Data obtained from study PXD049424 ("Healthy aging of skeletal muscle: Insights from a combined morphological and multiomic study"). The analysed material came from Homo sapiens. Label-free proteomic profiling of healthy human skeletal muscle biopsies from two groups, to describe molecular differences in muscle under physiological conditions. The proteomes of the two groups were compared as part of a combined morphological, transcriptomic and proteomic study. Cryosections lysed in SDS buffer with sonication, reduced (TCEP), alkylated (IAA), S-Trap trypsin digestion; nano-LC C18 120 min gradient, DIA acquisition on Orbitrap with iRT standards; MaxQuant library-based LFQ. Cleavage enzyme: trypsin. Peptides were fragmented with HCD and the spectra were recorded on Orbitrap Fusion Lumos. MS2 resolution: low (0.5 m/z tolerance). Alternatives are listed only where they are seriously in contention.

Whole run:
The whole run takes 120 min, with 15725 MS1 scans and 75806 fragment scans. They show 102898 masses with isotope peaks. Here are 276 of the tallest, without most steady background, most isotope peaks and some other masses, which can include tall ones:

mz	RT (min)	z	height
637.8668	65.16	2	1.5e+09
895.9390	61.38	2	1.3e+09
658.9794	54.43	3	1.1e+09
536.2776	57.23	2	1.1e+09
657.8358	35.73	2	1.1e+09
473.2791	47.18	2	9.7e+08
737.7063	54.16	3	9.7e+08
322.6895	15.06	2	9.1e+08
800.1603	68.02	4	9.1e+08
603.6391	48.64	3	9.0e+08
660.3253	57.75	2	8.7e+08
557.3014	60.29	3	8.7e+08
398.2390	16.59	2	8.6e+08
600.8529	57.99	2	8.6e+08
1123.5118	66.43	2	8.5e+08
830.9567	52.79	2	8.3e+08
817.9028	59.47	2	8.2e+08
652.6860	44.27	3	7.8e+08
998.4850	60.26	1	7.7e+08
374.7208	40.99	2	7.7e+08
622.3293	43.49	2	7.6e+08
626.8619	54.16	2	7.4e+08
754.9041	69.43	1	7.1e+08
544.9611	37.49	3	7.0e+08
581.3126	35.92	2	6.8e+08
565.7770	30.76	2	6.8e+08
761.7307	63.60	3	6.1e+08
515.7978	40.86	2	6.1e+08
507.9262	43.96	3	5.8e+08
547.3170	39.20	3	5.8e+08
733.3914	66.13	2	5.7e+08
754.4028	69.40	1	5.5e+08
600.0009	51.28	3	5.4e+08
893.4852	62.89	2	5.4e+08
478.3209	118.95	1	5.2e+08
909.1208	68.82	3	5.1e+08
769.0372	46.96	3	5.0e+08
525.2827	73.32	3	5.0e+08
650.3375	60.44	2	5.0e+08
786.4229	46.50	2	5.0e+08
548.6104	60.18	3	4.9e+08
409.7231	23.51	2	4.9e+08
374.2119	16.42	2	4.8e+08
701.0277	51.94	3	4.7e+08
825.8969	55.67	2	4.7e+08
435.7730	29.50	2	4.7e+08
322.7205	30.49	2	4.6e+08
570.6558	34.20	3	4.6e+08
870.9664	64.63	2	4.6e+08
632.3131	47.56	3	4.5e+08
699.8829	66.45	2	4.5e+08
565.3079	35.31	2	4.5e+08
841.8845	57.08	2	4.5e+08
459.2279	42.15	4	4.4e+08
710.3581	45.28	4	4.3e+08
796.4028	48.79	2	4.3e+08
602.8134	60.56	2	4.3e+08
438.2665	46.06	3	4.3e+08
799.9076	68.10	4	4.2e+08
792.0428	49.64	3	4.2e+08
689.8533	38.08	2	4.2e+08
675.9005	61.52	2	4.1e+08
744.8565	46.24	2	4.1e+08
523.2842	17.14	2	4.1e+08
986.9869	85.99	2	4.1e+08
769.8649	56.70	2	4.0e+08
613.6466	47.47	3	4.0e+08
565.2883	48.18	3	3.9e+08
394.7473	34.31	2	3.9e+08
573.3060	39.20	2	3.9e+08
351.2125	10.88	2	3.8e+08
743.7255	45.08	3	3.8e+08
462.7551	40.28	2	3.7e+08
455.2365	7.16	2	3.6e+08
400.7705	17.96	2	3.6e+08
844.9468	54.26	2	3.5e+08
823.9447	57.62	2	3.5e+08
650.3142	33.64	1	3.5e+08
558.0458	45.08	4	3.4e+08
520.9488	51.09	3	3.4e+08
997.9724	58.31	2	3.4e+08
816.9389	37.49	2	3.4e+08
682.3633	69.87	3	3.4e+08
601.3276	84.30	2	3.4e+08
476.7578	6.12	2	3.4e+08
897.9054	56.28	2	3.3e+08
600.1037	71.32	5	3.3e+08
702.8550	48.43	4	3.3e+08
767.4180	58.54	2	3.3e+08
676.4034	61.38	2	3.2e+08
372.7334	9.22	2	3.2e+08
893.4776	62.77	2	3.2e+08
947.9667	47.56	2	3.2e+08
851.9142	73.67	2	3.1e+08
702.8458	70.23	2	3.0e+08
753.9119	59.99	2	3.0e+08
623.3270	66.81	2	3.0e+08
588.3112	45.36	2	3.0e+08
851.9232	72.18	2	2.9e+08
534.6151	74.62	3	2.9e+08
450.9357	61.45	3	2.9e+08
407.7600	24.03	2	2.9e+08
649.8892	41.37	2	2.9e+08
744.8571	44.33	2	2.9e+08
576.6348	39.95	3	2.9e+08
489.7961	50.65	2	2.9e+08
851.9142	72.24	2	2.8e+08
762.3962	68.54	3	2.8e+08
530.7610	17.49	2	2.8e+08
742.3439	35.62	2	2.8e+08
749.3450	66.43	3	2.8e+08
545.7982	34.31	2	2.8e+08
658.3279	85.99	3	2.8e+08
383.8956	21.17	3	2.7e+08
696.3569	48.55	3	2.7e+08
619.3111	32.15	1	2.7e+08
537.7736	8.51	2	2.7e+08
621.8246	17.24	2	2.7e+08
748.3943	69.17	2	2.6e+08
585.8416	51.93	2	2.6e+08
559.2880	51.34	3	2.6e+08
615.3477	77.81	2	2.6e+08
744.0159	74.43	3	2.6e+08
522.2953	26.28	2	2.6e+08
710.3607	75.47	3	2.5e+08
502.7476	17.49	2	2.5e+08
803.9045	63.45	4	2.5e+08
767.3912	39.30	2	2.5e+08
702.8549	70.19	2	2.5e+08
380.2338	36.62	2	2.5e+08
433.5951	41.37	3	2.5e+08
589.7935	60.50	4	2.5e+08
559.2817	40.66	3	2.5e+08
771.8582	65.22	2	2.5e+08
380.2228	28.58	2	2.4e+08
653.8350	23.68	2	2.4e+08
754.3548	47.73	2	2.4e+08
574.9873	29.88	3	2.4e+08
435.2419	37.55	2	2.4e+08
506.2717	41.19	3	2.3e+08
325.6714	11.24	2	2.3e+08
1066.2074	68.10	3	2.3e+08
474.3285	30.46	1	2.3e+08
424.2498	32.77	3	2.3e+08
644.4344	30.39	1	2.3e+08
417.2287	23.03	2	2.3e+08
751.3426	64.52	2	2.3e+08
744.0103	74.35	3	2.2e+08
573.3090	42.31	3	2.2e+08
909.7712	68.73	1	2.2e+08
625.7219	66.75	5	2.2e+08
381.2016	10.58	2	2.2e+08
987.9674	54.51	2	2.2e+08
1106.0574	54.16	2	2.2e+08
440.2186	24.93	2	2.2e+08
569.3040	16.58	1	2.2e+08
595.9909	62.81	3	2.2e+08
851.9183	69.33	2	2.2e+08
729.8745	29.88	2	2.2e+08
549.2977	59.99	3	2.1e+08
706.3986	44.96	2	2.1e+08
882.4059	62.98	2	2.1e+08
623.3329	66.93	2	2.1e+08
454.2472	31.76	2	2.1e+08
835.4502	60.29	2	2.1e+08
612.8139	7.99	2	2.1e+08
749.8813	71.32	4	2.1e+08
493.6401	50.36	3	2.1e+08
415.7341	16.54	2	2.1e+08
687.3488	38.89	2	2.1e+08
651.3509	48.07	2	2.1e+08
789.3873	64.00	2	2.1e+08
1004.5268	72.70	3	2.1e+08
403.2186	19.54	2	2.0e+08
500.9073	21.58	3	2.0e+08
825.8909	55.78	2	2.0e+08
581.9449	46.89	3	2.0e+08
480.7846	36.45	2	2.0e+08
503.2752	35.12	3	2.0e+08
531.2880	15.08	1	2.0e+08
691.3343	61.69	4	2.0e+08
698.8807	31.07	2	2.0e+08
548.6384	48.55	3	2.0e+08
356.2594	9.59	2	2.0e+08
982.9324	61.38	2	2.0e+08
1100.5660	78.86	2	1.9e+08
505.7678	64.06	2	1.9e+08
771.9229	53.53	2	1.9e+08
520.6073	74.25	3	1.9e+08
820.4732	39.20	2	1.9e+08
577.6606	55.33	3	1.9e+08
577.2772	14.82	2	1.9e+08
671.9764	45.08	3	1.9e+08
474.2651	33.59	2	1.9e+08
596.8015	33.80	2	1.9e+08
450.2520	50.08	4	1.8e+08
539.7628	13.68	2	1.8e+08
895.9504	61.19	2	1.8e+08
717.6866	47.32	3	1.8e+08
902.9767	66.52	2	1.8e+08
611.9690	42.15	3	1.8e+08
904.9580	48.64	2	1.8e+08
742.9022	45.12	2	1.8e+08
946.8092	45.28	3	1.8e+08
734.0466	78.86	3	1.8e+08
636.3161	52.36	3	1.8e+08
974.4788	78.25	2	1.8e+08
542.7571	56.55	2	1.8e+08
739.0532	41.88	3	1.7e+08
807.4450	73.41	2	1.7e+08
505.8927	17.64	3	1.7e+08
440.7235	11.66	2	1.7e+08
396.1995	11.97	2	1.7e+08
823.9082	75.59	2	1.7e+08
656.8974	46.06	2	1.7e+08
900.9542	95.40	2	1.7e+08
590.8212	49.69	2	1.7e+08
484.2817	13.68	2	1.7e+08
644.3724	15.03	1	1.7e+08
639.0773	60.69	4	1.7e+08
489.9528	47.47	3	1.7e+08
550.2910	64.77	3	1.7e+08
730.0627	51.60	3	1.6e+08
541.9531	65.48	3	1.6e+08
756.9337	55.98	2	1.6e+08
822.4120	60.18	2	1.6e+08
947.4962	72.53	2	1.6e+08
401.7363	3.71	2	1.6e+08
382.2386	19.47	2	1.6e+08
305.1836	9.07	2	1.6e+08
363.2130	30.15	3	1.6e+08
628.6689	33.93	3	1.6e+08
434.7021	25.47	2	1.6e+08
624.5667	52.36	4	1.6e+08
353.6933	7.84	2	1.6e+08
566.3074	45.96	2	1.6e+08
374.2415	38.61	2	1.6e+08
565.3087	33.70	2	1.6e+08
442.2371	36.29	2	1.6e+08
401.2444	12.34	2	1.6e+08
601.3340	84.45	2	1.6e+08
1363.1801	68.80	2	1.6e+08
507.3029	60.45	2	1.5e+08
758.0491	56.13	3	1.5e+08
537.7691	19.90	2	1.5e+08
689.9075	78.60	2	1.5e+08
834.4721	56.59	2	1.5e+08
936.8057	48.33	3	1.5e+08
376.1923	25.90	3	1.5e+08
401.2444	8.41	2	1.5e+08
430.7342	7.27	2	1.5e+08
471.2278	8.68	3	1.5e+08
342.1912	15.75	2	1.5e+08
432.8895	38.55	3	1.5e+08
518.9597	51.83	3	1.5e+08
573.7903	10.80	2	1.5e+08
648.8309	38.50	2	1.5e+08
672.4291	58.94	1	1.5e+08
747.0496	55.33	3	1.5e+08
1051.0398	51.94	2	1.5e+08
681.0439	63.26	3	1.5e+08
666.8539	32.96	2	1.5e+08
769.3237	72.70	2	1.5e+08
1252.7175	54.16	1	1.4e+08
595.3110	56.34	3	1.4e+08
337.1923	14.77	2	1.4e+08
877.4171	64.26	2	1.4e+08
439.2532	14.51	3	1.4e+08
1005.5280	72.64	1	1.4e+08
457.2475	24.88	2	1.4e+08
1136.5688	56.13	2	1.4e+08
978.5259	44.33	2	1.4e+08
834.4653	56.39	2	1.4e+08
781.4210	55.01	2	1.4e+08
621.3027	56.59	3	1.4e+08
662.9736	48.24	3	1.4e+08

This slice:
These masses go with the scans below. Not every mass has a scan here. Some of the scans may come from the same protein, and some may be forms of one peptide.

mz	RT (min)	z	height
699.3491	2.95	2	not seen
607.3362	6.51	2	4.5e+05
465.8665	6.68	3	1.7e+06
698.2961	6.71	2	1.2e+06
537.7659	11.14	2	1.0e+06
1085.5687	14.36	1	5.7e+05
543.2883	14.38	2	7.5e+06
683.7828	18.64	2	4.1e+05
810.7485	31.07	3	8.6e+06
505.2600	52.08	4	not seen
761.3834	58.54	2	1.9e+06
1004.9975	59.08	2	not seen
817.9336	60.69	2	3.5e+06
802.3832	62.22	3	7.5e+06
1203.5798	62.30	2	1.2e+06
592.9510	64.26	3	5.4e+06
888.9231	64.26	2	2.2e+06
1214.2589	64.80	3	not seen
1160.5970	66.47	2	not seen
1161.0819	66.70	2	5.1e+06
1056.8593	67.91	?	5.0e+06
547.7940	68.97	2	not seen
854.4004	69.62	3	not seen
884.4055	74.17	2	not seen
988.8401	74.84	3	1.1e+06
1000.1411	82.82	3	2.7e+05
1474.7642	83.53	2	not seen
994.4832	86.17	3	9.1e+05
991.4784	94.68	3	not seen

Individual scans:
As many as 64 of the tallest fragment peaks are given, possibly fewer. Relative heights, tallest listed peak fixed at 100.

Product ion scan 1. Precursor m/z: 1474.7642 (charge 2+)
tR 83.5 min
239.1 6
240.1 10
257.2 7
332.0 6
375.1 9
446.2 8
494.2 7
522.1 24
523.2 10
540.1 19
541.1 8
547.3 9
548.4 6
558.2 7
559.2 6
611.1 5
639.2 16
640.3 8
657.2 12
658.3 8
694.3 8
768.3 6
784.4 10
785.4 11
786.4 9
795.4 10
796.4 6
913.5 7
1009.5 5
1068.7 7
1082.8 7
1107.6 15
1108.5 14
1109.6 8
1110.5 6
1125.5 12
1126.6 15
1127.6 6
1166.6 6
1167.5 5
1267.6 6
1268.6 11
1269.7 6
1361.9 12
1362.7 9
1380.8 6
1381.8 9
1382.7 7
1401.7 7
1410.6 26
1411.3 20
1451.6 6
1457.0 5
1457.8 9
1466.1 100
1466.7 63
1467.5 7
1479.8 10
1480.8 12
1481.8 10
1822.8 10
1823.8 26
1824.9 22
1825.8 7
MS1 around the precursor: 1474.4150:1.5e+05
Candidate: EPPSFVQKPDPMDVLTGTN[+0.9840]VTFTSIVK - favoured; alternatively EPPSFVQKPDPMDVLTGTNVTFTSIVK as its M+1 isotope - outside chance
The extra dalton could be deamidation or an isotope peak.
From: Titin (TTN, Q8WZ42)
Peak annotations for the leading candidate:
* 1466.1 = p-18^2+
* 1466.7 = p-17^2+
* 1823.8 = y17
* 1824.9 = y17 M+1
* 540.1 = b5-18
* 639.2 = b6-18
* 1107.6 = b10-18
* 1361.9 = y25^2+
* 1125.5 = b10
* 657.2 = b6
* 1480.8 = y14
* 1268.6 = y12
* 785.4 = b7
* 784.4 = b14^2+
* 1481.8 = y14 M+1
* 795.4 = y7
* 1381.8 = y13
* 547.3 = y5
* 541.1 = b5-18 M+1
* 446.2 = y4
* 694.3 = y6
* 913.5 = b8
* 1382.7 = y13 M+1
* 558.2 = b5
* 1082.8 = y20^2+
* 1110.5 = y10
* 1451.6 = b13-17
* 768.3 = b7-17
* 1009.5 = y9
* 1167.5 = y11

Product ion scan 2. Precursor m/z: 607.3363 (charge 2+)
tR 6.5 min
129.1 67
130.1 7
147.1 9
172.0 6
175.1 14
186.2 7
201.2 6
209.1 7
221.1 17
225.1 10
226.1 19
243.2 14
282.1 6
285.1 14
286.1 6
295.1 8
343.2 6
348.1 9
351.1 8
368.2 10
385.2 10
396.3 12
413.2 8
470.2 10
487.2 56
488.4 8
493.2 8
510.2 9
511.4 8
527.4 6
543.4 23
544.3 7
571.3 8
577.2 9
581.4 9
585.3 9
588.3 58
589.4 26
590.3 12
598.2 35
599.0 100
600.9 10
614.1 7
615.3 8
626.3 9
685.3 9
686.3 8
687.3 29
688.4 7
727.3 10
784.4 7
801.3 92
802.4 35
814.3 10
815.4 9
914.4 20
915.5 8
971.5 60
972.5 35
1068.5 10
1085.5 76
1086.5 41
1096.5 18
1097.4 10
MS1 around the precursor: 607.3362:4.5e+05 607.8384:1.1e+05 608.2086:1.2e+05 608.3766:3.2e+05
Candidate: KNGINVTPSQR - secure
From: Titin (TTN, Q8WZ42)
Peak annotations:
* 801.3 = y7
* 1085.5 = y10
* 971.5 = y9
* 588.3 = y5
* 487.2 = y4
* 1086.5 = y10 M+1
* 598.2 = p-18^2+
* 972.5 = y9 M+1
* 802.4 = y7 M+1
* 687.3 = y6
* 589.4 = y5 M+1
* 543.4 = y10^2+
* 914.4 = y8
* 226.1 = b2-17
* 285.1 = y2-18
* 175.1 = y1
* 243.2 = b2
* 396.3 = b4-17
* 225.1 = b2-18
* 727.3 = b7
* 1068.5 = y10-17
* 470.2 = y4-17
* 385.2 = a4
* 626.3 = b6
* 510.2 = b5-17
* 488.4 = y4 M+1
* 915.5 = y8 M+1
* 413.2 = b4
* 688.4 = y6 M+1
* 784.4 = y7-17
* 527.4 = b5
* 282.1 = b3-18

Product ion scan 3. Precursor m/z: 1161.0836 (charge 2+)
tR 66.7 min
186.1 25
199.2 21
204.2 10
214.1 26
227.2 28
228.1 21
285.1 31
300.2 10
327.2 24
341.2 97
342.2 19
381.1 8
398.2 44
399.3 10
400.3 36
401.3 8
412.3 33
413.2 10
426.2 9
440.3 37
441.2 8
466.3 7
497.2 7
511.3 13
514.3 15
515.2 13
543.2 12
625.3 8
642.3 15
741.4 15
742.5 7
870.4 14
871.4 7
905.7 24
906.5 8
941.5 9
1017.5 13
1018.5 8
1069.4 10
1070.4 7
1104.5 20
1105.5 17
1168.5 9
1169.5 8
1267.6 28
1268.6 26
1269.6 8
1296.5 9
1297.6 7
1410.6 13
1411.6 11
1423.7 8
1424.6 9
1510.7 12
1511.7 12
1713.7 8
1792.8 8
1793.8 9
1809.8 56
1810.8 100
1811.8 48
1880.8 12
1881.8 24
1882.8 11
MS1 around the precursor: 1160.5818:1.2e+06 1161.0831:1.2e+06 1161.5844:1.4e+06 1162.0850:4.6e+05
Candidate: no confident match

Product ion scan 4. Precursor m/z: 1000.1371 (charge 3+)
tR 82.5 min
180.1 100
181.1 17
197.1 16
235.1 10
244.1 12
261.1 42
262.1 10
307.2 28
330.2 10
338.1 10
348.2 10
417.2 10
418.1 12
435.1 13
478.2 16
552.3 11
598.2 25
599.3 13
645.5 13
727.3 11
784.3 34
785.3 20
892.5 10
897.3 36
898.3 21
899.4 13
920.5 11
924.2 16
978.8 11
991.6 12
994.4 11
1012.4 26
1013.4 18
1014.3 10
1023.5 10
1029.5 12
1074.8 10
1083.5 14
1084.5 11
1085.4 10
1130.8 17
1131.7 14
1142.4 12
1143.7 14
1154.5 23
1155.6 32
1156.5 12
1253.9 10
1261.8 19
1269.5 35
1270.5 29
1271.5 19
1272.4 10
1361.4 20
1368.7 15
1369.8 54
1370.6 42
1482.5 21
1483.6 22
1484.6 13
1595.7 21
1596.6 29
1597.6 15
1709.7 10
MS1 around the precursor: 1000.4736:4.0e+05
Candidate: IM[+15.9949]SENFLTSIHILN[+0.9840]VDAADIGEYQC[+57.0215]K - favoured; alternatively IM[+15.9949]SEN[+0.9840]FLTSIHILNVDAADIGEYQC[+57.0215]K - outside chance
Too few site-determining ions to place the modification firmly.
From: Titin (TTN, Q8WZ42)
Peak annotations for the leading candidate:
* 1369.8 = y24^2+
* 261.1 = b2
* 897.3 = y7
* 1269.5 = y11
* 784.3 = y6
* 1270.5 = y11 M+1
* 1596.6 = y14
* 307.2 = y2
* 1012.4 = y8
* 598.2 = y4
* 1154.5 = y10
* 1483.6 = y13
* 898.3 = y7 M+1
* 785.3 = y6 M+1
* 1261.8 = y22^2+
* 1013.4 = y8 M+1
* 924.2 = y16^2+
* 1368.7 = y12
* 1597.6 = y14 M+1
* 1083.5 = y9
* 435.1 = y3
* 1484.6 = y13 M+1
* 645.5 = b11^2+
* 418.1 = y3-17
* 1084.5 = y9 M+1
* 727.3 = y5
* 348.2 = b3
* 1709.7 = y15
* 1074.8 = y19^2+
* 330.2 = b3-18
* 417.2 = y3-18

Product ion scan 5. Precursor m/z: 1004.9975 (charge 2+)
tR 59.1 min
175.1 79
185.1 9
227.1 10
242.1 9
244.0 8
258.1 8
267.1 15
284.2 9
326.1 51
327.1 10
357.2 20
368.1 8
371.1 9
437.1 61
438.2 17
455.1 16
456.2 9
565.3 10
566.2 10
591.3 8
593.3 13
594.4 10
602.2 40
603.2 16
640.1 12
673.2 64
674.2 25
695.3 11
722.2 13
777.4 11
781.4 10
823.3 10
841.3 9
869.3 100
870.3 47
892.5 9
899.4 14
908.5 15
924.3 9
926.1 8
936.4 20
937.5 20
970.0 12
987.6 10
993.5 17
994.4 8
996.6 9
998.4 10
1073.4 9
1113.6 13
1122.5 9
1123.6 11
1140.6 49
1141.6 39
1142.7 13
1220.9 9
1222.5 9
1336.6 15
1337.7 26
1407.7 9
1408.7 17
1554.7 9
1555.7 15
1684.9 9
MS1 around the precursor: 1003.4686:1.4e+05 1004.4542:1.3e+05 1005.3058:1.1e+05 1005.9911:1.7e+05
Candidate: LKDVHETLGFPVAFEC[+47.9847]R - probable
From: Titin (TTN, Q8WZ42)
Peak annotations:
* 869.3 = y7
* 175.1 = y1
* 673.2 = y5
* 437.1 = y3-18
* 326.1 = y2
* 1140.6 = b10
* 870.3 = y7 M+1
* 602.2 = y4
* 1141.6 = b10 M+1
* 674.2 = y5 M+1
* 936.4 = b8
* 357.2 = b3
* 993.5 = b9
* 603.2 = y4 M+1
* 455.1 = y3
* 1336.6 = b12
* 908.5 = a8
* 593.3 = b5
* 722.2 = b6
* 1123.6 = b10-17
* 777.4 = y13^2+
* 565.3 = a5
* 823.3 = b7
* 1073.4 = y9
* 1407.7 = b13
* 456.2 = b4
* 1554.7 = b14
* 1122.5 = b10-18
* 242.1 = b2
* 994.4 = b9 M+1

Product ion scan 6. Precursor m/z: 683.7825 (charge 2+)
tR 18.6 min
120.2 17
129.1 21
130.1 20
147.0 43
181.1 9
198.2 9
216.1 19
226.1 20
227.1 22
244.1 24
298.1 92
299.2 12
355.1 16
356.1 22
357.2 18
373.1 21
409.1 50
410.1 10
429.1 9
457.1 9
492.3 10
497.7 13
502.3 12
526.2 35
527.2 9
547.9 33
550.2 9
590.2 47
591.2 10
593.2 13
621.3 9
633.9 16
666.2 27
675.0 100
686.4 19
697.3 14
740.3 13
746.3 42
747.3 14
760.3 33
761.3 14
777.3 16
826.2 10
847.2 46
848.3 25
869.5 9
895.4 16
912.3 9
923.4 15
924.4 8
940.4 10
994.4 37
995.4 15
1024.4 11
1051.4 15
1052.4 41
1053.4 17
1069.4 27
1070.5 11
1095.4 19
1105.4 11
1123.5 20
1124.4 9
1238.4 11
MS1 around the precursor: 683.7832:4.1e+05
Candidate: QDEFTRYEC[+47.9847]K - probable
From: Titin (TTN, Q8WZ42)
Peak annotations:
* 675.0 = p-18^2+
* 298.1 = y2
* 409.1 = y3-18
* 590.2 = y4
* 847.2 = y6
* 147.0 = y1
* 746.3 = y5
* 994.4 = y7
* 760.3 = b6-17
* 1069.4 = b8
* 848.3 = y6 M+1
* 244.1 = b2
* 356.1 = b3-17
* 227.1 = b2-17
* 373.1 = b3
* 129.1 = y1-18
* 1123.5 = y8
* 226.1 = b2-18
* 216.1 = a2
* 777.3 = b6
* 355.1 = b3-18
* 1051.4 = b8-18
* 923.4 = b7-17
* 995.4 = y7 M+1
* 747.3 = y5 M+1
* 761.3 = b6-17 M+1
* 593.2 = a5
* 497.7 = y7^2+
* 502.3 = b4-18
* 1105.4 = y8-18
* 1238.4 = y9
* 1070.5 = b8 M+1
* 940.4 = b7
* 492.3 = a4
* 591.2 = y4 M+1
* 1124.4 = y8 M+1
* 621.3 = b5
* 924.4 = b7-17 M+1

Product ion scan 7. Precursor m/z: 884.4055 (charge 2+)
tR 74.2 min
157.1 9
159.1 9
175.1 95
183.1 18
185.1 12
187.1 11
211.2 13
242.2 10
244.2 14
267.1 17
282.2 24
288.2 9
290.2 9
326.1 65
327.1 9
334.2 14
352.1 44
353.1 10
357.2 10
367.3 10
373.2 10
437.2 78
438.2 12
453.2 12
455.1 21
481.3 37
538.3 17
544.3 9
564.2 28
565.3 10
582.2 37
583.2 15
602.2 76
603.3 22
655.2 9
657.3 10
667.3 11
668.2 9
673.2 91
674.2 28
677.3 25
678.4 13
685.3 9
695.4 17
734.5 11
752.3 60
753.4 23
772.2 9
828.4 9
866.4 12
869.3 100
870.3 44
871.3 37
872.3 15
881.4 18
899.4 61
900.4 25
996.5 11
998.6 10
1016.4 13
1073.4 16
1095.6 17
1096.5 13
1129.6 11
Relative to scan 5, this peptide measures about 241.18 Da lighter. Shared peaks include that scan's y1, y2, y3, y4, y5, y7 and y9. Moved by the same mass: that scan's b5 to 352.1 (b3 here), b6 to 481.3 (b4 here), b7 to 582.2 (b5 here), b8 to 695.4 (b6 here), b9 to 752.3 (b7 here).
Candidate: DVHETLGFPVAFEC[+47.9847]R - probable
From: Titin (TTN, Q8WZ42)
Peak annotations:
* 869.3 = y7
* 175.1 = y1
* 673.2 = y5
* 437.2 = y3-18
* 602.2 = y4
* 326.1 = y2
* 899.4 = b8
* 752.3 = b7
* 352.1 = b3
* 870.3 = y7 M+1
* 582.2 = b5
* 481.3 = b4
* 674.2 = y5 M+1
* 564.2 = b5-18
* 677.3 = b6-18
* 900.4 = b8 M+1
* 753.4 = b7 M+1
* 603.3 = y4 M+1
* 455.1 = y3
* 881.4 = b8-18
* 695.4 = b6
* 1095.6 = b10
* 1073.4 = y9
* 583.2 = b5 M+1
* 334.2 = b3-18
* 1096.5 = b10 M+1
* 678.4 = b6-18 M+1
* 1016.4 = y8
* 438.2 = y3-18 M+1
* 453.2 = a4
* 187.1 = a2
* 996.5 = b9
* 667.3 = a6
* 565.3 = b5-18 M+1
* 353.1 = b3 M+1
* 655.2 = y5-18
* 157.1 = y1-18
* 772.2 = y6

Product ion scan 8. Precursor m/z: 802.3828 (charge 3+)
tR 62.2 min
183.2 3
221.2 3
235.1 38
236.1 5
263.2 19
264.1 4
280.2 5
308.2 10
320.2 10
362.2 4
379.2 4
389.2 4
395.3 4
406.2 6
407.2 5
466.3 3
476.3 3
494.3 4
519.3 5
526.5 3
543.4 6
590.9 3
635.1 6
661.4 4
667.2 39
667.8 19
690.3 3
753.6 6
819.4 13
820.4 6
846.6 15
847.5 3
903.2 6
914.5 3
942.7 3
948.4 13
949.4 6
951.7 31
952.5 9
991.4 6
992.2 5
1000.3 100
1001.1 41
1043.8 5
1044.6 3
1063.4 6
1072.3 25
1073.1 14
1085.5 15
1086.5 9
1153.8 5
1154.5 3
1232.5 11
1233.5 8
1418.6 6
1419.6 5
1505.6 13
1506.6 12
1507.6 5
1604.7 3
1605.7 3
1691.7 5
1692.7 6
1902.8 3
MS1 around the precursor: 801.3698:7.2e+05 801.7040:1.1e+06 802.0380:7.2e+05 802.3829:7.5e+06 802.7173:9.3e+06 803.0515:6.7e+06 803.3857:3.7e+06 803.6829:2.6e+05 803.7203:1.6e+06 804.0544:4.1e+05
Candidate: VYGSPPISVSWFHEGNEISSGR - probable
From: Titin (TTN, Q8WZ42)
Peak annotations:
* 1000.3 = y18^2+
* 667.2 = y18^3+
* 235.1 = a2
* 951.7 = y17^2+
* 1072.3 = y20^2+
* 263.2 = b2
* 1085.5 = y10
* 846.6 = y15^2+
* 1505.6 = y13
* 948.4 = y9
* 819.4 = y8
* 1506.6 = y13 M+1
* 1232.5 = y11
* 320.2 = b3
* 1086.5 = y10 M+1
* 1233.5 = y11 M+1
* 543.4 = y10^2+
* 753.6 = y13^2+
* 406.2 = y4
* 903.2 = y16^2+
* 949.4 = y9 M+1
* 820.4 = y8 M+1
* 1692.7 = y15 M+1
* 1418.6 = y12
* 407.2 = b4
* 1419.6 = y12 M+1
* 1153.8 = y21^2+
* 1691.7 = y15
* 519.3 = y5
* 379.2 = a4
* 1605.7 = y14 M+1
* 1604.7 = y14
* 476.3 = a5

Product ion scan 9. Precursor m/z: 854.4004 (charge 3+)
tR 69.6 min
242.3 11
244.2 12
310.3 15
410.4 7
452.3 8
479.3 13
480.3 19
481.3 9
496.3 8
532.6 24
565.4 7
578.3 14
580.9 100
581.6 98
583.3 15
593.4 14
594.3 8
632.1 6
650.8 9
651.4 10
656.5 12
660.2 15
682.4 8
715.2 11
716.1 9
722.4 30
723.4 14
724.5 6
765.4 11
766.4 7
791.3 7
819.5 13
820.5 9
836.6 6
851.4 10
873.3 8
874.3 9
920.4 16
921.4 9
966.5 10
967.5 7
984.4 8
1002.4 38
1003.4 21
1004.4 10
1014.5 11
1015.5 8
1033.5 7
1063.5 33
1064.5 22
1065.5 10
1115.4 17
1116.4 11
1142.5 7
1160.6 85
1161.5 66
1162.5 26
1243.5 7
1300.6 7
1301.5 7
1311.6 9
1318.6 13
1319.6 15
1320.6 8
Candidate: GADVHLEC[+47.9847]ELQGTPPFHVSWYK - probable
From: Titin (TTN, Q8WZ42)
Peak annotations:
* 580.9 = y9^2+
* 1160.6 = y9
* 1161.5 = y9 M+1
* 1002.4 = b9
* 1063.5 = y8
* 722.4 = b7
* 1064.5 = y8 M+1
* 1003.4 = b9 M+1
* 480.3 = b5
* 1115.4 = b10
* 920.4 = y15^2+
* 583.3 = y4
* 660.2 = y11^2+
* 310.3 = y2
* 723.4 = b7 M+1
* 593.4 = b6
* 1318.6 = y11
* 479.3 = y3-17
* 819.5 = y6
* 244.2 = b3
* 1116.4 = b10 M+1
* 966.5 = y7
* 650.8 = b12^2+
* 481.3 = b5 M+1
* 496.3 = y3
* 452.3 = a5
* 682.4 = y5
* 873.3 = b8
* 984.4 = b9-18
* 1243.5 = b11
* 1300.6 = b12
* 1142.5 = y9-18
* 1033.5 = b19^2+
* 410.4 = y6^2+
* 967.5 = y7 M+1

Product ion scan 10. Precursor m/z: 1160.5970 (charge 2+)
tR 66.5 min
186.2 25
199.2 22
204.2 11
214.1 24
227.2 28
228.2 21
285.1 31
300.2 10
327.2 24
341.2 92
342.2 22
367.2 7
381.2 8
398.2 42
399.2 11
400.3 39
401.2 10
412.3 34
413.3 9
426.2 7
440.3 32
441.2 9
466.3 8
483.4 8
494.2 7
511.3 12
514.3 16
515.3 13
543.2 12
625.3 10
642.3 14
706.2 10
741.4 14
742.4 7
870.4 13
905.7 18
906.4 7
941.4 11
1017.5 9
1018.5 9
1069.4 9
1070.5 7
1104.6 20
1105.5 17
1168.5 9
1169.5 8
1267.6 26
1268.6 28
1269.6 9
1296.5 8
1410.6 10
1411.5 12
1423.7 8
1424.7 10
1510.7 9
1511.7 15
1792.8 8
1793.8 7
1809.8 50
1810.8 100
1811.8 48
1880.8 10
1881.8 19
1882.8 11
Candidate: IINVAPSDSGVYSFEVQNPVGK - secure
From: Titin (TTN, Q8WZ42)
Peak annotations:
* 341.2 = b3
* 1809.8 = y17
* 400.3 = y4
* 412.3 = a4
* 440.3 = b4
* 285.1 = y3-18
* 227.2 = b2
* 1267.6 = y11
* 186.2 = y2-18
* 199.2 = a2
* 1104.6 = y10
* 905.7 = y17^2+
* 1105.5 = y10 M+1
* 514.3 = y5
* 741.4 = y7
* 642.3 = y6
* 870.4 = y8
* 511.3 = b5
* 204.2 = y2
* 1880.8 = y18
* 625.3 = y6-17 or y11-18^2+
* 401.2 = y4 M+1
* 441.2 = b4 M+1
* 1510.7 = y14
* 1017.5 = y9
* 1792.8 = y17-17
* 483.4 = a5
* 1423.7 = y13
* 742.4 = y7 M+1
* 1793.8 = y17-17 M+1
* 494.2 = b5-17

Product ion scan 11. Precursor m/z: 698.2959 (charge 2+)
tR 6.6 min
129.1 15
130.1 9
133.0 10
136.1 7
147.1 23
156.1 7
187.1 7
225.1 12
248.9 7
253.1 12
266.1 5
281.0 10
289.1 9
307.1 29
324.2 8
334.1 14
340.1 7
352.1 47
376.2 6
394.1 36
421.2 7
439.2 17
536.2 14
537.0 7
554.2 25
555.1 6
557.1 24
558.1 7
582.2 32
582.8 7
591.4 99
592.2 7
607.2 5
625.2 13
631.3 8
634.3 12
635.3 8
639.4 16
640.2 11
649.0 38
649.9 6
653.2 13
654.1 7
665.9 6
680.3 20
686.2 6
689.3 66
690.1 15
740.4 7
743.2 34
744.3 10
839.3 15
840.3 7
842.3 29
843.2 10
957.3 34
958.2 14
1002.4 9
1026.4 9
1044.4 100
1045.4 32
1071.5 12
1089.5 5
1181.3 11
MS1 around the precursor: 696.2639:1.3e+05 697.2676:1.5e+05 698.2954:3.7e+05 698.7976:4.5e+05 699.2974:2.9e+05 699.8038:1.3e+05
Candidate: VDHSDVGEYSC[+57.0215]K - secure
From: Titin (TTN, Q8WZ42)
Peak annotations:
* 1044.4 = y9
* 591.4 = y10^2+
* 689.3 = p-18^2+
* 352.1 = b3
* 649.0 = y11^2+
* 394.1 = y3
* 743.2 = y6
* 957.3 = y8
* 582.2 = y10-18^2+
* 1045.4 = y9 M+1
* 307.1 = y2
* 842.3 = y7
* 554.2 = b5
* 557.1 = y4
* 147.1 = y1
* 439.2 = b4
* 129.1 = y1-18
* 839.3 = b8
* 536.2 = b5-18
* 958.2 = y8 M+1
* 334.1 = b3-18
* 653.2 = b6
* 625.2 = b11^2+ or a6
* 1071.5 = b10-18
* 1181.3 = y10
* 744.3 = y6 M+1
* 843.2 = y7 M+1
* 289.1 = y2-18
* 1026.4 = y9-18
* 1002.4 = b9
* 324.2 = a3
* 421.2 = b4-18
* 840.3 = b8 M+1
* 558.1 = y4 M+1
* 136.1 = immonium Y
* 187.1 = a2
* 537.0 = b5-18 M+1
* 654.1 = b6 M+1
* 686.2 = y5
* 555.1 = b5 M+1
* 376.2 = y3-18
* 1089.5 = b10

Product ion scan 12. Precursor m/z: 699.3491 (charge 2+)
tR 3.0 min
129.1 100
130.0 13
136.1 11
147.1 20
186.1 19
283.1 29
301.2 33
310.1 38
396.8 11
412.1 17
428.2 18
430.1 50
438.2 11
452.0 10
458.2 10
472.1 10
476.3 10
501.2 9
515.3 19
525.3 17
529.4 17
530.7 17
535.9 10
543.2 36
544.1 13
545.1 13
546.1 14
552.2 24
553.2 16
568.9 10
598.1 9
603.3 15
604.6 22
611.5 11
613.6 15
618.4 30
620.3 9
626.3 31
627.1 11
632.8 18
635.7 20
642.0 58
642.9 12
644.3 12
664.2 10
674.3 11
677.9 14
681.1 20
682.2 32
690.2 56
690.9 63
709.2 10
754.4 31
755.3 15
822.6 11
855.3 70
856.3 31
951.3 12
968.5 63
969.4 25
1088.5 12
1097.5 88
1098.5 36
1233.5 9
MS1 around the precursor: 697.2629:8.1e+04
Candidate: DGKELTSDNKYK - secure
From: Titin (TTN, Q8WZ42)
Peak annotations:
* 129.1 = y1-18
* 1097.5 = y9
* 855.3 = y7
* 968.5 = y8
* 642.0 = y11^2+
* 690.2 = p-18^2+
* 430.1 = b4
* 310.1 = y2
* 1098.5 = y9 M+1
* 543.2 = b5
* 301.2 = b3
* 626.3 = b6-18 or b11^2+
* 754.4 = y6
* 856.3 = y7 M+1
* 283.1 = b3-18
* 969.4 = y8 M+1
* 552.2 = y4
* 147.1 = y1
* 515.3 = a5
* 428.2 = y7^2+
* 412.1 = b4-18
* 525.3 = b5-18
* 613.6 = y10^2+
* 755.3 = y6 M+1
* 544.1 = b5 M+1
* 644.3 = b6
* 1088.5 = b10
* 136.1 = immonium Y
* 438.2 = y3
* 1233.5 = b11-18

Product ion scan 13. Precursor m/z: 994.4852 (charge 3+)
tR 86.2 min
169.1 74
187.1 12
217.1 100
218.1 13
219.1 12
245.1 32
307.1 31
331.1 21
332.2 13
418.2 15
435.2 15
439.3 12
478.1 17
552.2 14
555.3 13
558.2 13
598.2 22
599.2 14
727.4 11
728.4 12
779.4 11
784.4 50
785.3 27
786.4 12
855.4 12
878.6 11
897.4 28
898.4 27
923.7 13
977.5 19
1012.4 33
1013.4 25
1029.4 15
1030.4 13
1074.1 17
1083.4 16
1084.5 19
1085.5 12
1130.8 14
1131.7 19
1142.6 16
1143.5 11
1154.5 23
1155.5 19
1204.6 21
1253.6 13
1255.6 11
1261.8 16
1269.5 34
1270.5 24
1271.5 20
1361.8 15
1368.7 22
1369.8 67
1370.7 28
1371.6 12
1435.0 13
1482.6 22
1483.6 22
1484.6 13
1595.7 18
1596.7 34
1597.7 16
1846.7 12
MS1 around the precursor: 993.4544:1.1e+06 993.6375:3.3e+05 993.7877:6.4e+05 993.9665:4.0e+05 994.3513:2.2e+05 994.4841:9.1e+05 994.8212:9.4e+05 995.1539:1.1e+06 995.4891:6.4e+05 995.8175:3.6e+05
Candidate: IMSENFLTSIHILNVDAADIGEYQC[+57.0215]K - secure
From: Titin (TTN, Q8WZ42)
Peak annotations:
* 217.1 = a2
* 784.4 = y6
* 1269.5 = y11
* 1012.4 = y8
* 245.1 = b2
* 307.1 = y2
* 897.4 = y7
* 785.3 = y6 M+1
* 1013.4 = y8 M+1
* 1270.5 = y11 M+1
* 1154.5 = y10
* 1482.6 = y13
* 598.2 = y4
* 1483.6 = y13 M+1
* 1368.7 = b12-18 or y12
* 1155.5 = y10 M+1
* 1595.7 = y14
* 1074.1 = y19^2+
* 1083.4 = y9
* 418.2 = y3-17 or b7^2+
* 435.2 = y3
* 1130.8 = y20^2+
* 923.7 = y16^2+
* 558.2 = b5-17
* 1435.0 = y25^2+
* 855.4 = y15^2+
* 1255.6 = b11-18
* 727.4 = y5

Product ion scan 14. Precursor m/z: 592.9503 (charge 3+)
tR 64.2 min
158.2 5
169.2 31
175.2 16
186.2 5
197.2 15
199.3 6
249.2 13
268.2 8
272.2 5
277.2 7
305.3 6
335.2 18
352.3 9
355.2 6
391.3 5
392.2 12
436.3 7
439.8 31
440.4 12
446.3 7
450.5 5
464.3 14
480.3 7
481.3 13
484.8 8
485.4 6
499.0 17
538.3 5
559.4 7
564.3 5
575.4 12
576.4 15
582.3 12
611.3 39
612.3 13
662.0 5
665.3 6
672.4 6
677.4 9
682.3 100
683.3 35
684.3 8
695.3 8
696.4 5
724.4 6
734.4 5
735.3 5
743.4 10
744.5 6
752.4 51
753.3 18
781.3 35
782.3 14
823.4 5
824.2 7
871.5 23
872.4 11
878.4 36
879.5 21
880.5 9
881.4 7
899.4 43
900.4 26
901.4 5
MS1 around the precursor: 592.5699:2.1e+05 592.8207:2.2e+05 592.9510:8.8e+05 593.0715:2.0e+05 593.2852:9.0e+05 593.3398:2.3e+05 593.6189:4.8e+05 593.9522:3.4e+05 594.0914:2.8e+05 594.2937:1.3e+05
Against scan 7, this peptide measures about 9.03 Da heavier. Shared peaks include scan 7's b3, b4, b5, b6, b7, b8 and y1. Shifted by that mass: that scan's y2 to 335.2, y3 to 464.3, y4 to 611.3, y5 to 682.3, y6 to 781.3.
Candidate: DVHETLGFPVAFEC[+57.0215]R - secure
From: Titin (TTN, Q8WZ42)
Peak annotations:
* 682.3 = y5
* 752.4 = b7
* 899.4 = b8
* 611.3 = y4
* 878.4 = y7
* 683.3 = y5 M+1
* 781.3 = y6
* 439.8 = y7^2+
* 900.4 = b8 M+1
* 879.5 = y7 M+1
* 753.3 = b7 M+1
* 335.2 = y2
* 499.0 = b9^2+
* 175.2 = y1
* 197.2 = b2-18
* 782.3 = y6 M+1
* 464.3 = y3
* 612.3 = y4 M+1
* 481.3 = b4
* 582.3 = b5
* 677.4 = b6-18
* 352.3 = b3
* 695.3 = b6
* 446.3 = y3-18
* 665.3 = y5-17
* 734.4 = b7-18
* 450.5 = b8^2+
* 158.2 = y1-17
* 391.3 = y6^2+
* 564.3 = b5-18

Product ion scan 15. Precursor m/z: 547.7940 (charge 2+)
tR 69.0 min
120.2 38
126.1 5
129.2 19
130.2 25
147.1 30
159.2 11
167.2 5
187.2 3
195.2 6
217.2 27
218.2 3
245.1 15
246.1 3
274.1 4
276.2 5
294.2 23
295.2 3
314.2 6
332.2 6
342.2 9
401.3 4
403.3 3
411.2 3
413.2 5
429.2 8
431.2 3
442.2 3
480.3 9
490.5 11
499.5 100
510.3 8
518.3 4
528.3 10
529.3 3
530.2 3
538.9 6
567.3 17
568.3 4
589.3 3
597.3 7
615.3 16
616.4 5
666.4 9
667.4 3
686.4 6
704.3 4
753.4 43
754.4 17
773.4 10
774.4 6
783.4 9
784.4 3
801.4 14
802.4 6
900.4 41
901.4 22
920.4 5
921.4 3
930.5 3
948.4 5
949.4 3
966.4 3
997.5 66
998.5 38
Candidate: PPFSVSWFK - probable
From: Titin (TTN, Q8WZ42)
Peak annotations:
* 499.5 = y8^2+
* 997.5 = y8
* 753.4 = y6
* 900.4 = y7
* 120.2 = immonium F
* 998.5 = y8 M+1
* 147.1 = y1
* 294.2 = y2
* 901.4 = y7 M+1
* 567.3 = y4
* 754.4 = y6 M+1
* 615.3 = b6
* 801.4 = b7
* 159.2 = immonium W
* 490.5 = y8-18^2+
* 773.4 = a7
* 528.3 = b5
* 480.3 = y3
* 342.2 = b3
* 783.4 = b7-18
* 666.4 = y5
* 429.2 = b4
* 510.3 = b5-18
* 597.3 = b6-18
* 314.2 = a3
* 195.2 = b2
* 538.9 = p-18^2+
* 802.4 = b7 M+1
* 948.4 = b8
* 616.4 = b6 M+1
* 276.2 = y2-18
* 167.2 = a2
* 568.3 = y4 M+1
* 529.3 = b5 M+1
* 411.2 = b4-18
* 949.4 = b8 M+1
* 784.4 = b7-18 M+1
* 930.5 = b8-18
* 667.4 = y5 M+1

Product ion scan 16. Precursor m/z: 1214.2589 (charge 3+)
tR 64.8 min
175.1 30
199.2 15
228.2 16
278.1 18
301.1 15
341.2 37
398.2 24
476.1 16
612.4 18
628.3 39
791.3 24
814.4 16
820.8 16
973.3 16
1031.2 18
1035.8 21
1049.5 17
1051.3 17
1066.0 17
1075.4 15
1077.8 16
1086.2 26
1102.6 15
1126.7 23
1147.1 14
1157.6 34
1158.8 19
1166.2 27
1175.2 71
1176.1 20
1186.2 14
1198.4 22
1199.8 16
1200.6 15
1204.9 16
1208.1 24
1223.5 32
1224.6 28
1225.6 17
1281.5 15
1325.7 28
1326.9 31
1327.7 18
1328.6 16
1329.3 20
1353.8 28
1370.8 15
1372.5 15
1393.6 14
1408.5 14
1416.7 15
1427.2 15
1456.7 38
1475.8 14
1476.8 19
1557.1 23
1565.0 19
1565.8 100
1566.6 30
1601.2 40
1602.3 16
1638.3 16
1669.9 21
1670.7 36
Candidate: unknown

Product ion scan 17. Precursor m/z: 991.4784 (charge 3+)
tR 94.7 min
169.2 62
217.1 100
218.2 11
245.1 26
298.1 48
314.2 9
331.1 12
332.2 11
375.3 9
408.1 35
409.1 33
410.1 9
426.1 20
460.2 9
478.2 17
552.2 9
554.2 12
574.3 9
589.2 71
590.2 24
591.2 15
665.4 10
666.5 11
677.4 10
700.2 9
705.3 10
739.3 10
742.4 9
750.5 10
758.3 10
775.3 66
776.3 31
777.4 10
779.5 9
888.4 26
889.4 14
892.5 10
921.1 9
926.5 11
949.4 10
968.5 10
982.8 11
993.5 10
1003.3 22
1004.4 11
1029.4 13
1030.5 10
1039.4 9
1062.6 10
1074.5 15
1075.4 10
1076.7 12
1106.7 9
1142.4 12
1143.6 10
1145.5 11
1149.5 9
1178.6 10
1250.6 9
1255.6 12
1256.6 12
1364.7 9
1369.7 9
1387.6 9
Candidate: IMSENFLTSIHILNVDAADIGEYQC[+47.9847]K - uncertain
From: Titin (TTN, Q8WZ42), if the peptide is right
Peak annotations:
* 217.1 = a2
* 589.2 = y4
* 775.3 = y6
* 298.1 = y2
* 408.1 = y3-18
* 776.3 = y6 M+1
* 245.1 = b2
* 888.4 = y7
* 590.2 = y4 M+1
* 1003.3 = y8
* 426.1 = y3
* 1074.5 = y9
* 889.4 = y7 M+1
* 1255.6 = b11-18
* 1004.4 = y8 M+1
* 1145.5 = y10
* 1075.4 = y9 M+1
* 750.5 = b13^2+
* 705.3 = b6-17
* 758.3 = y6-17
* 1364.7 = y24^2+
* 1369.7 = b12-17
* 700.2 = y5-18
* 314.2 = b3-18

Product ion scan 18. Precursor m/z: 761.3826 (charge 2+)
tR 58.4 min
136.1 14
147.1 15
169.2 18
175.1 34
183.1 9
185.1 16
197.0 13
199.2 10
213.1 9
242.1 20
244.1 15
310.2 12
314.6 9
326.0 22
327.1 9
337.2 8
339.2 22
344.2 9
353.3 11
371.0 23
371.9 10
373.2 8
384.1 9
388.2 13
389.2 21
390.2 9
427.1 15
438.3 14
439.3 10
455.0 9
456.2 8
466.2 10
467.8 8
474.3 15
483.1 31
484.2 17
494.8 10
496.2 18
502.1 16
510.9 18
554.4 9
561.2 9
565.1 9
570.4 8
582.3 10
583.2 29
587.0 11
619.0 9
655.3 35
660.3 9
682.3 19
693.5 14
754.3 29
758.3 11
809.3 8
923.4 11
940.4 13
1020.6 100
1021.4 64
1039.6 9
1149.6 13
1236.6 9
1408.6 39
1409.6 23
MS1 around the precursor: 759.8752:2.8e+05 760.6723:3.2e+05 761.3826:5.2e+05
Candidate: IN[+0.9840]GSEPLQVSWYK - secure
From: Titin (TTN, Q8WZ42)
Peak annotations:
* 1020.6 = y8
* 1021.4 = y8 M+1
* 1408.6 = y12
* 583.2 = y4
* 1409.6 = y12 M+1
* 682.3 = y5
* 510.9 = y8^2+
* 496.2 = y3
* 502.1 = b5
* 147.1 = y1
* 136.1 = immonium Y
* 1149.6 = y9
* 310.2 = y2
* 923.4 = y7
* 582.3 = b6-17
* 619.0 = y10^2+
* 1236.6 = y10
* 373.2 = b4

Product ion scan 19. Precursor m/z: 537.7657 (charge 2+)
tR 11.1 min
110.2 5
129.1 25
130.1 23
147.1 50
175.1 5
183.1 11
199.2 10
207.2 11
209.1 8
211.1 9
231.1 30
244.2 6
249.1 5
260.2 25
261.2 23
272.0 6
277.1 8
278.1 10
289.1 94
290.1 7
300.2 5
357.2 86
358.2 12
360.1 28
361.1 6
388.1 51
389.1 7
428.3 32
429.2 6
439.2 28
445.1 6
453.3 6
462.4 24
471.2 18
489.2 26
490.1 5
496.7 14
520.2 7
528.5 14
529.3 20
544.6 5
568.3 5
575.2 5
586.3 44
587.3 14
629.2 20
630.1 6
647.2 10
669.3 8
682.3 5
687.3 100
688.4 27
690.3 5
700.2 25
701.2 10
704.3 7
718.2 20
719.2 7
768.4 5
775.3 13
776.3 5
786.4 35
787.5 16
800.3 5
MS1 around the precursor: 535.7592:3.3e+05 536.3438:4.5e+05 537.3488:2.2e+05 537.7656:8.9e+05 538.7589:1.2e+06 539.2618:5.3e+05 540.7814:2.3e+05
Candidate: C[+47.9847]HVTGTAPIK - probable
From: Titin (TTN, Q8WZ42)
Peak annotations:
* 687.3 = y7
* 289.1 = b2
* 357.2 = y3
* 388.1 = b3
* 147.1 = y1
* 586.3 = y6
* 786.4 = y8
* 428.3 = y4
* 360.1 = a3
* 688.4 = y7 M+1
* 489.2 = b4
* 700.2 = b7-18
* 260.2 = y2
* 129.1 = y1-18
* 462.4 = y9^2+
* 718.2 = b7
* 529.3 = y5
* 629.2 = b6-18
* 471.2 = b4-18
* 787.5 = y8 M+1
* 587.3 = y6 M+1
* 358.2 = y3 M+1
* 701.2 = b7-18 M+1
* 647.2 = b6
* 389.1 = b3 M+1
* 719.2 = b7 M+1
* 272.0 = b2-17
* 429.2 = y4 M+1
* 630.1 = b6-18 M+1
* 768.4 = y8-18
* 110.2 = immonium H
* 690.3 = a7
* 568.3 = y6-18
* 490.1 = b4 M+1

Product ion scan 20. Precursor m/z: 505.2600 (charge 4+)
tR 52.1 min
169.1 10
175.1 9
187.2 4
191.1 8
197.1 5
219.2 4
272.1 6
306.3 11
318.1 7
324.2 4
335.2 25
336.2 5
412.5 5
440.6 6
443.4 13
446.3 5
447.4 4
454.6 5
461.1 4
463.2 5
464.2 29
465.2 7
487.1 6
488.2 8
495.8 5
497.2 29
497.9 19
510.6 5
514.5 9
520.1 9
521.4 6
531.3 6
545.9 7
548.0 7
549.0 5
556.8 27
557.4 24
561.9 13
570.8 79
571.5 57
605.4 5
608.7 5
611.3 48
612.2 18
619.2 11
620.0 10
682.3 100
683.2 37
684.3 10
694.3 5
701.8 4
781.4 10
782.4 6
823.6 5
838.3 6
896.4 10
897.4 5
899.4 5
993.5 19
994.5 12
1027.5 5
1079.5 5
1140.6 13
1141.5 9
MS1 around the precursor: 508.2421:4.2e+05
Relative to scan 5, this peptide measures about 9.03 Da heavier. The peaks in common include that scan's b7, b9, b10 and y1. Shifted by that mass: scan 5's y2 to 335.2, y3 to 464.2, y4 to 611.3, y5 to 682.3.
Candidate: LKDVHETLGFPVAFEC[+57.0215]R - secure
From: Titin (TTN, Q8WZ42)
Peak annotations:
* 682.3 = y5
* 570.8 = b10^2+
* 611.3 = y4
* 683.2 = y5 M+1
* 497.2 = b9^2+
* 464.2 = y3
* 335.2 = y2
* 993.5 = b9
* 612.2 = y4 M+1
* 1140.6 = b10
* 561.9 = b10-18^2+ or b15^3+
* 994.5 = b9 M+1
* 306.3 = y4^2+
* 619.2 = b11^2+
* 781.4 = y6
* 175.1 = y1
* 1141.5 = b10 M+1
* 318.1 = y2-17
* 465.2 = y3 M+1
* 782.4 = y6 M+1
* 823.6 = b7

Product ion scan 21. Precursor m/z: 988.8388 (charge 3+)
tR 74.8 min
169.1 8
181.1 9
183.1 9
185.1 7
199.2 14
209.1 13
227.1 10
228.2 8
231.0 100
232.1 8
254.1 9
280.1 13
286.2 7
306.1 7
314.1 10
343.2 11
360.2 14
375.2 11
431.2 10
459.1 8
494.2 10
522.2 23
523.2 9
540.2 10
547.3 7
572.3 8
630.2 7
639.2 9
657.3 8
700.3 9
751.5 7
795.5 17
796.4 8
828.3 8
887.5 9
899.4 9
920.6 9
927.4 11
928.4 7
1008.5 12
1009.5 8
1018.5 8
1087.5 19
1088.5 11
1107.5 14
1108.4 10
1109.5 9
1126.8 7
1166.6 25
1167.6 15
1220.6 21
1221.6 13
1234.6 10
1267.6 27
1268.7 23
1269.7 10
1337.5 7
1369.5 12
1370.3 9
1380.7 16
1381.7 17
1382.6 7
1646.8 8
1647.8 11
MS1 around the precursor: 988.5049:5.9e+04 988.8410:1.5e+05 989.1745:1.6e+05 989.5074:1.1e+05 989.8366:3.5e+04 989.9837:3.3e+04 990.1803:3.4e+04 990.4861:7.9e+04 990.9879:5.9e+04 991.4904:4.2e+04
Candidate: EPPSFVQKPDPM[+15.9949]DVLTGTNVTFTSIVK as its M+1 isotope - uncertain; alternatively EPPSFVQKPDP[+15.9949]MDVLTGTN[+0.9840]VTFTSIVK - outside chance; alternatively EPPSFVQKPDPM[+15.9949]DVLTGTN[+0.9840]VTFTSIVK - outside chance; alternatively EPPSFVQ[+0.9840]KPDPM[+15.9949]DVLTGTNVTFTSIVK - outside chance
From: Titin (TTN, Q8WZ42), if the peptide is right
Peak annotations for the leading candidate:
* 1267.6 = y12
* 1166.6 = y11
* 1268.7 = y12 M+1
* 1381.7 = y13 M+1
* 795.5 = y7
* 1380.7 = y13
* 1167.6 = y11 M+1
* 1107.5 = b10-18
* 209.1 = b2-18
* 1008.5 = y9
* 1369.5 = y25^2+ or b12
* 1108.4 = b10-18 M+1
* 540.2 = b5-18
* 227.1 = b2
* 639.2 = b6-18
* 899.4 = b16^2+
* 1109.5 = y10
* 796.4 = y7 M+1
* 657.3 = b6
* 1009.5 = y9 M+1
* 547.3 = y5
* 306.1 = b3-18

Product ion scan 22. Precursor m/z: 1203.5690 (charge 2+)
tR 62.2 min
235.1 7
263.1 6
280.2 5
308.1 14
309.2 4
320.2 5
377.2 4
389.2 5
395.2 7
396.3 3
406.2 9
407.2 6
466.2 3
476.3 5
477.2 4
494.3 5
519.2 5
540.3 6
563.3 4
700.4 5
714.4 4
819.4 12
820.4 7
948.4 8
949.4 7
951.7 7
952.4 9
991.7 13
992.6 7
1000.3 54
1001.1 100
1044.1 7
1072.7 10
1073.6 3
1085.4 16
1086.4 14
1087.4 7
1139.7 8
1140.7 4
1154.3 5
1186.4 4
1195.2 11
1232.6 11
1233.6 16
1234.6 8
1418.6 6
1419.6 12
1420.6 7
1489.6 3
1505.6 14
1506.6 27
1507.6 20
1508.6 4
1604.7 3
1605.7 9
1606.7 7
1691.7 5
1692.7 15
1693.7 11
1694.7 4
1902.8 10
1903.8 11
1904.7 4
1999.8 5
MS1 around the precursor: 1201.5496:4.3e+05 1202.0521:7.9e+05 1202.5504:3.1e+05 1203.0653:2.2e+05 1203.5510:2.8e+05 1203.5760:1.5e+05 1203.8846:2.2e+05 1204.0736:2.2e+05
Relative to scan 8, this peptide measures about 1.00 Da heavier. Recurring here: scan 8's b2, b3, y4, y5, y18^2+ and y20^2+.
Candidate: VYGSPPISVSWFHEGN[+0.9840]EISSGR - favoured
From: Titin (TTN, Q8WZ42), if the peptide is right
Peak annotations:
* 1001.1 = b18^2+
* 1000.3 = y18^2+
* 1506.6 = y13
* 1507.6 = y13 M+1
* 1233.6 = y11
* 1692.7 = y15
* 1086.4 = y10
* 1419.6 = y12
* 1903.8 = y17 M+1
* 1693.7 = y15 M+1
* 1902.8 = y17
* 1072.7 = y20^2+
* 1605.7 = y14
* 952.4 = y17^2+
* 406.2 = y4
* 1234.6 = y11 M+1
* 1044.1 = y19^2+
* 1420.6 = y12 M+1
* 1087.4 = y10 M+1
* 235.1 = a2
* 949.4 = y9
* 1606.7 = y14 M+1
* 263.1 = b2
* 476.3 = a5
* 519.2 = y5
* 1999.8 = y18
* 320.2 = b3
* 714.4 = b7
* 1489.6 = y13-17

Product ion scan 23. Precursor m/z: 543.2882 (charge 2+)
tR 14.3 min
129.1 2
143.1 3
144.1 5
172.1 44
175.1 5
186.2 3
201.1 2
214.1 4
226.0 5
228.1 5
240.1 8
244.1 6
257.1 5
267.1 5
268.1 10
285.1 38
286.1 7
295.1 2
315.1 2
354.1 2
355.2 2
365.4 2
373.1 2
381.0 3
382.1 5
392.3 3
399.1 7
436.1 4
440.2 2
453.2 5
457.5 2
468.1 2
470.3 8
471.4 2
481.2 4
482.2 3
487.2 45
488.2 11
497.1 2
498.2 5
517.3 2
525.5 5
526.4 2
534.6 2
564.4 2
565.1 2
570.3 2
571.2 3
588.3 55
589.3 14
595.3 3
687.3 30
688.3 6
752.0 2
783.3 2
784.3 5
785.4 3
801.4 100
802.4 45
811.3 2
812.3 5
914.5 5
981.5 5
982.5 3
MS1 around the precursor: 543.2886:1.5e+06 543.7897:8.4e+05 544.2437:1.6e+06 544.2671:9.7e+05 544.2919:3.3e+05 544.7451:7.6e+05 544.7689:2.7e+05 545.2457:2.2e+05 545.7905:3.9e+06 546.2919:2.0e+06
Relative to scan 2, this peptide measures about 128.10 Da lighter. Shared peaks include that scan's y1, y4, y5, y6, y7 and y8. Moved by the same mass: scan 2's b4 to 285.1 (b3 here), b5 to 399.1 (b4 here), b6 to 498.2 (b5 here).
Candidate: NGINVTPSQR - secure
From: Titin (TTN, Q8WZ42)
Peak annotations:
* 801.4 = y7
* 588.3 = y5
* 487.2 = y4
* 802.4 = y7 M+1
* 172.1 = b2
* 285.1 = b3
* 687.3 = y6
* 589.3 = y5 M+1
* 488.2 = y4 M+1
* 268.1 = b3-17
* 399.1 = b4
* 688.3 = y6 M+1
* 784.3 = y7-17
* 267.1 = b3-18
* 257.1 = a3
* 382.1 = b4-17
* 175.1 = y1
* 144.1 = a2
* 498.2 = b5
* 914.5 = y8
* 481.2 = b5-17
* 785.4 = y7-17 M+1
* 570.3 = y5-18

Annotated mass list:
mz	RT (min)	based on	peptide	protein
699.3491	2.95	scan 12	DGKELTSDNKYK	TTN
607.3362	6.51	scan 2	KNGINVTPSQR	TTN
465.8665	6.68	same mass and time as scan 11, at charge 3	VDHSDVGEYSC[+57.0215]K	TTN
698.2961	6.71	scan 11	VDHSDVGEYSC[+57.0215]K	TTN
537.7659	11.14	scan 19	C[+47.9847]HVTGTAPIK	TTN
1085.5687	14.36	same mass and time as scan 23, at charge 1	NGINVTPSQR	TTN
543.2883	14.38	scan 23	NGINVTPSQR	TTN
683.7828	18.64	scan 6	QDEFTRYEC[+47.9847]K	TTN
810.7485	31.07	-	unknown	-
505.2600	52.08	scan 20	LKDVHETLGFPVAFEC[+57.0215]R	TTN
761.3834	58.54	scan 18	IN[+0.9840]GSEPLQVSWYK	TTN
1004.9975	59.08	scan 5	LKDVHETLGFPVAFEC[+47.9847]R	TTN
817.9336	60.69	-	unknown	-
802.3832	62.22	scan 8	VYGSPPISVSWFHEGNEISSGR	TTN
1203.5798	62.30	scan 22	VYGSPPISVSWFHEGN[+0.9840]EISSGR (uncertain)	TTN, if the peptide is right
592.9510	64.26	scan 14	DVHETLGFPVAFEC[+57.0215]R	TTN
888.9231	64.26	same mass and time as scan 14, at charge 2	DVHETLGFPVAFEC[+57.0215]R	TTN
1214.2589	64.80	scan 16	unknown	-
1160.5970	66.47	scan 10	IINVAPSDSGVYSFEVQNPVGK	TTN
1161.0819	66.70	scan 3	unknown	-
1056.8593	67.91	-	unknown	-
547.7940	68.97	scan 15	PPFSVSWFK	TTN
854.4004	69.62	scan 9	GADVHLEC[+47.9847]ELQGTPPFHVSWYK	TTN
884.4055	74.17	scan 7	DVHETLGFPVAFEC[+47.9847]R	TTN
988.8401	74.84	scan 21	EPPSFVQKPDPM[+15.9949]DVLTGTNVTFTSIVK as its M+1 isotope (only a guess)	TTN, if the peptide is right
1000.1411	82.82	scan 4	IM[+15.9949]SENFLTSIHILN[+0.9840]VDAADIGEYQC[+57.0215]K (site uncertain)	TTN
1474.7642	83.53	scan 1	EPPSFVQKPDPMDVLTGTN[+0.9840]VTFTSIVK (uncertain)	TTN
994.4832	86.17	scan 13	IMSENFLTSIHILNVDAADIGEYQC[+57.0215]K	TTN
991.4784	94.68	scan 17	IMSENFLTSIHILNVDAADIGEYQC[+47.9847]K (only a guess)	TTN, if the peptide is right

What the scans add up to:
- Scans 1, 2, 4, 5, 6, 7, 8, 9, 10, 11, 12, 13, 14, 15, 18, 19, 20 and 23: 15 peptides of Titin (TTN, Q8WZ42). These scans cover residues 8009-8020, 8049-8078, 8160-8169, 8246-8255, 8340-8361, 8374-8399, 8549-8560, 8572-8593, 8632-8653, 8700-8726, 8729-8737 and 8830-8840 of its 34350 residues. Scans 17, 21 and 22 may belong here too.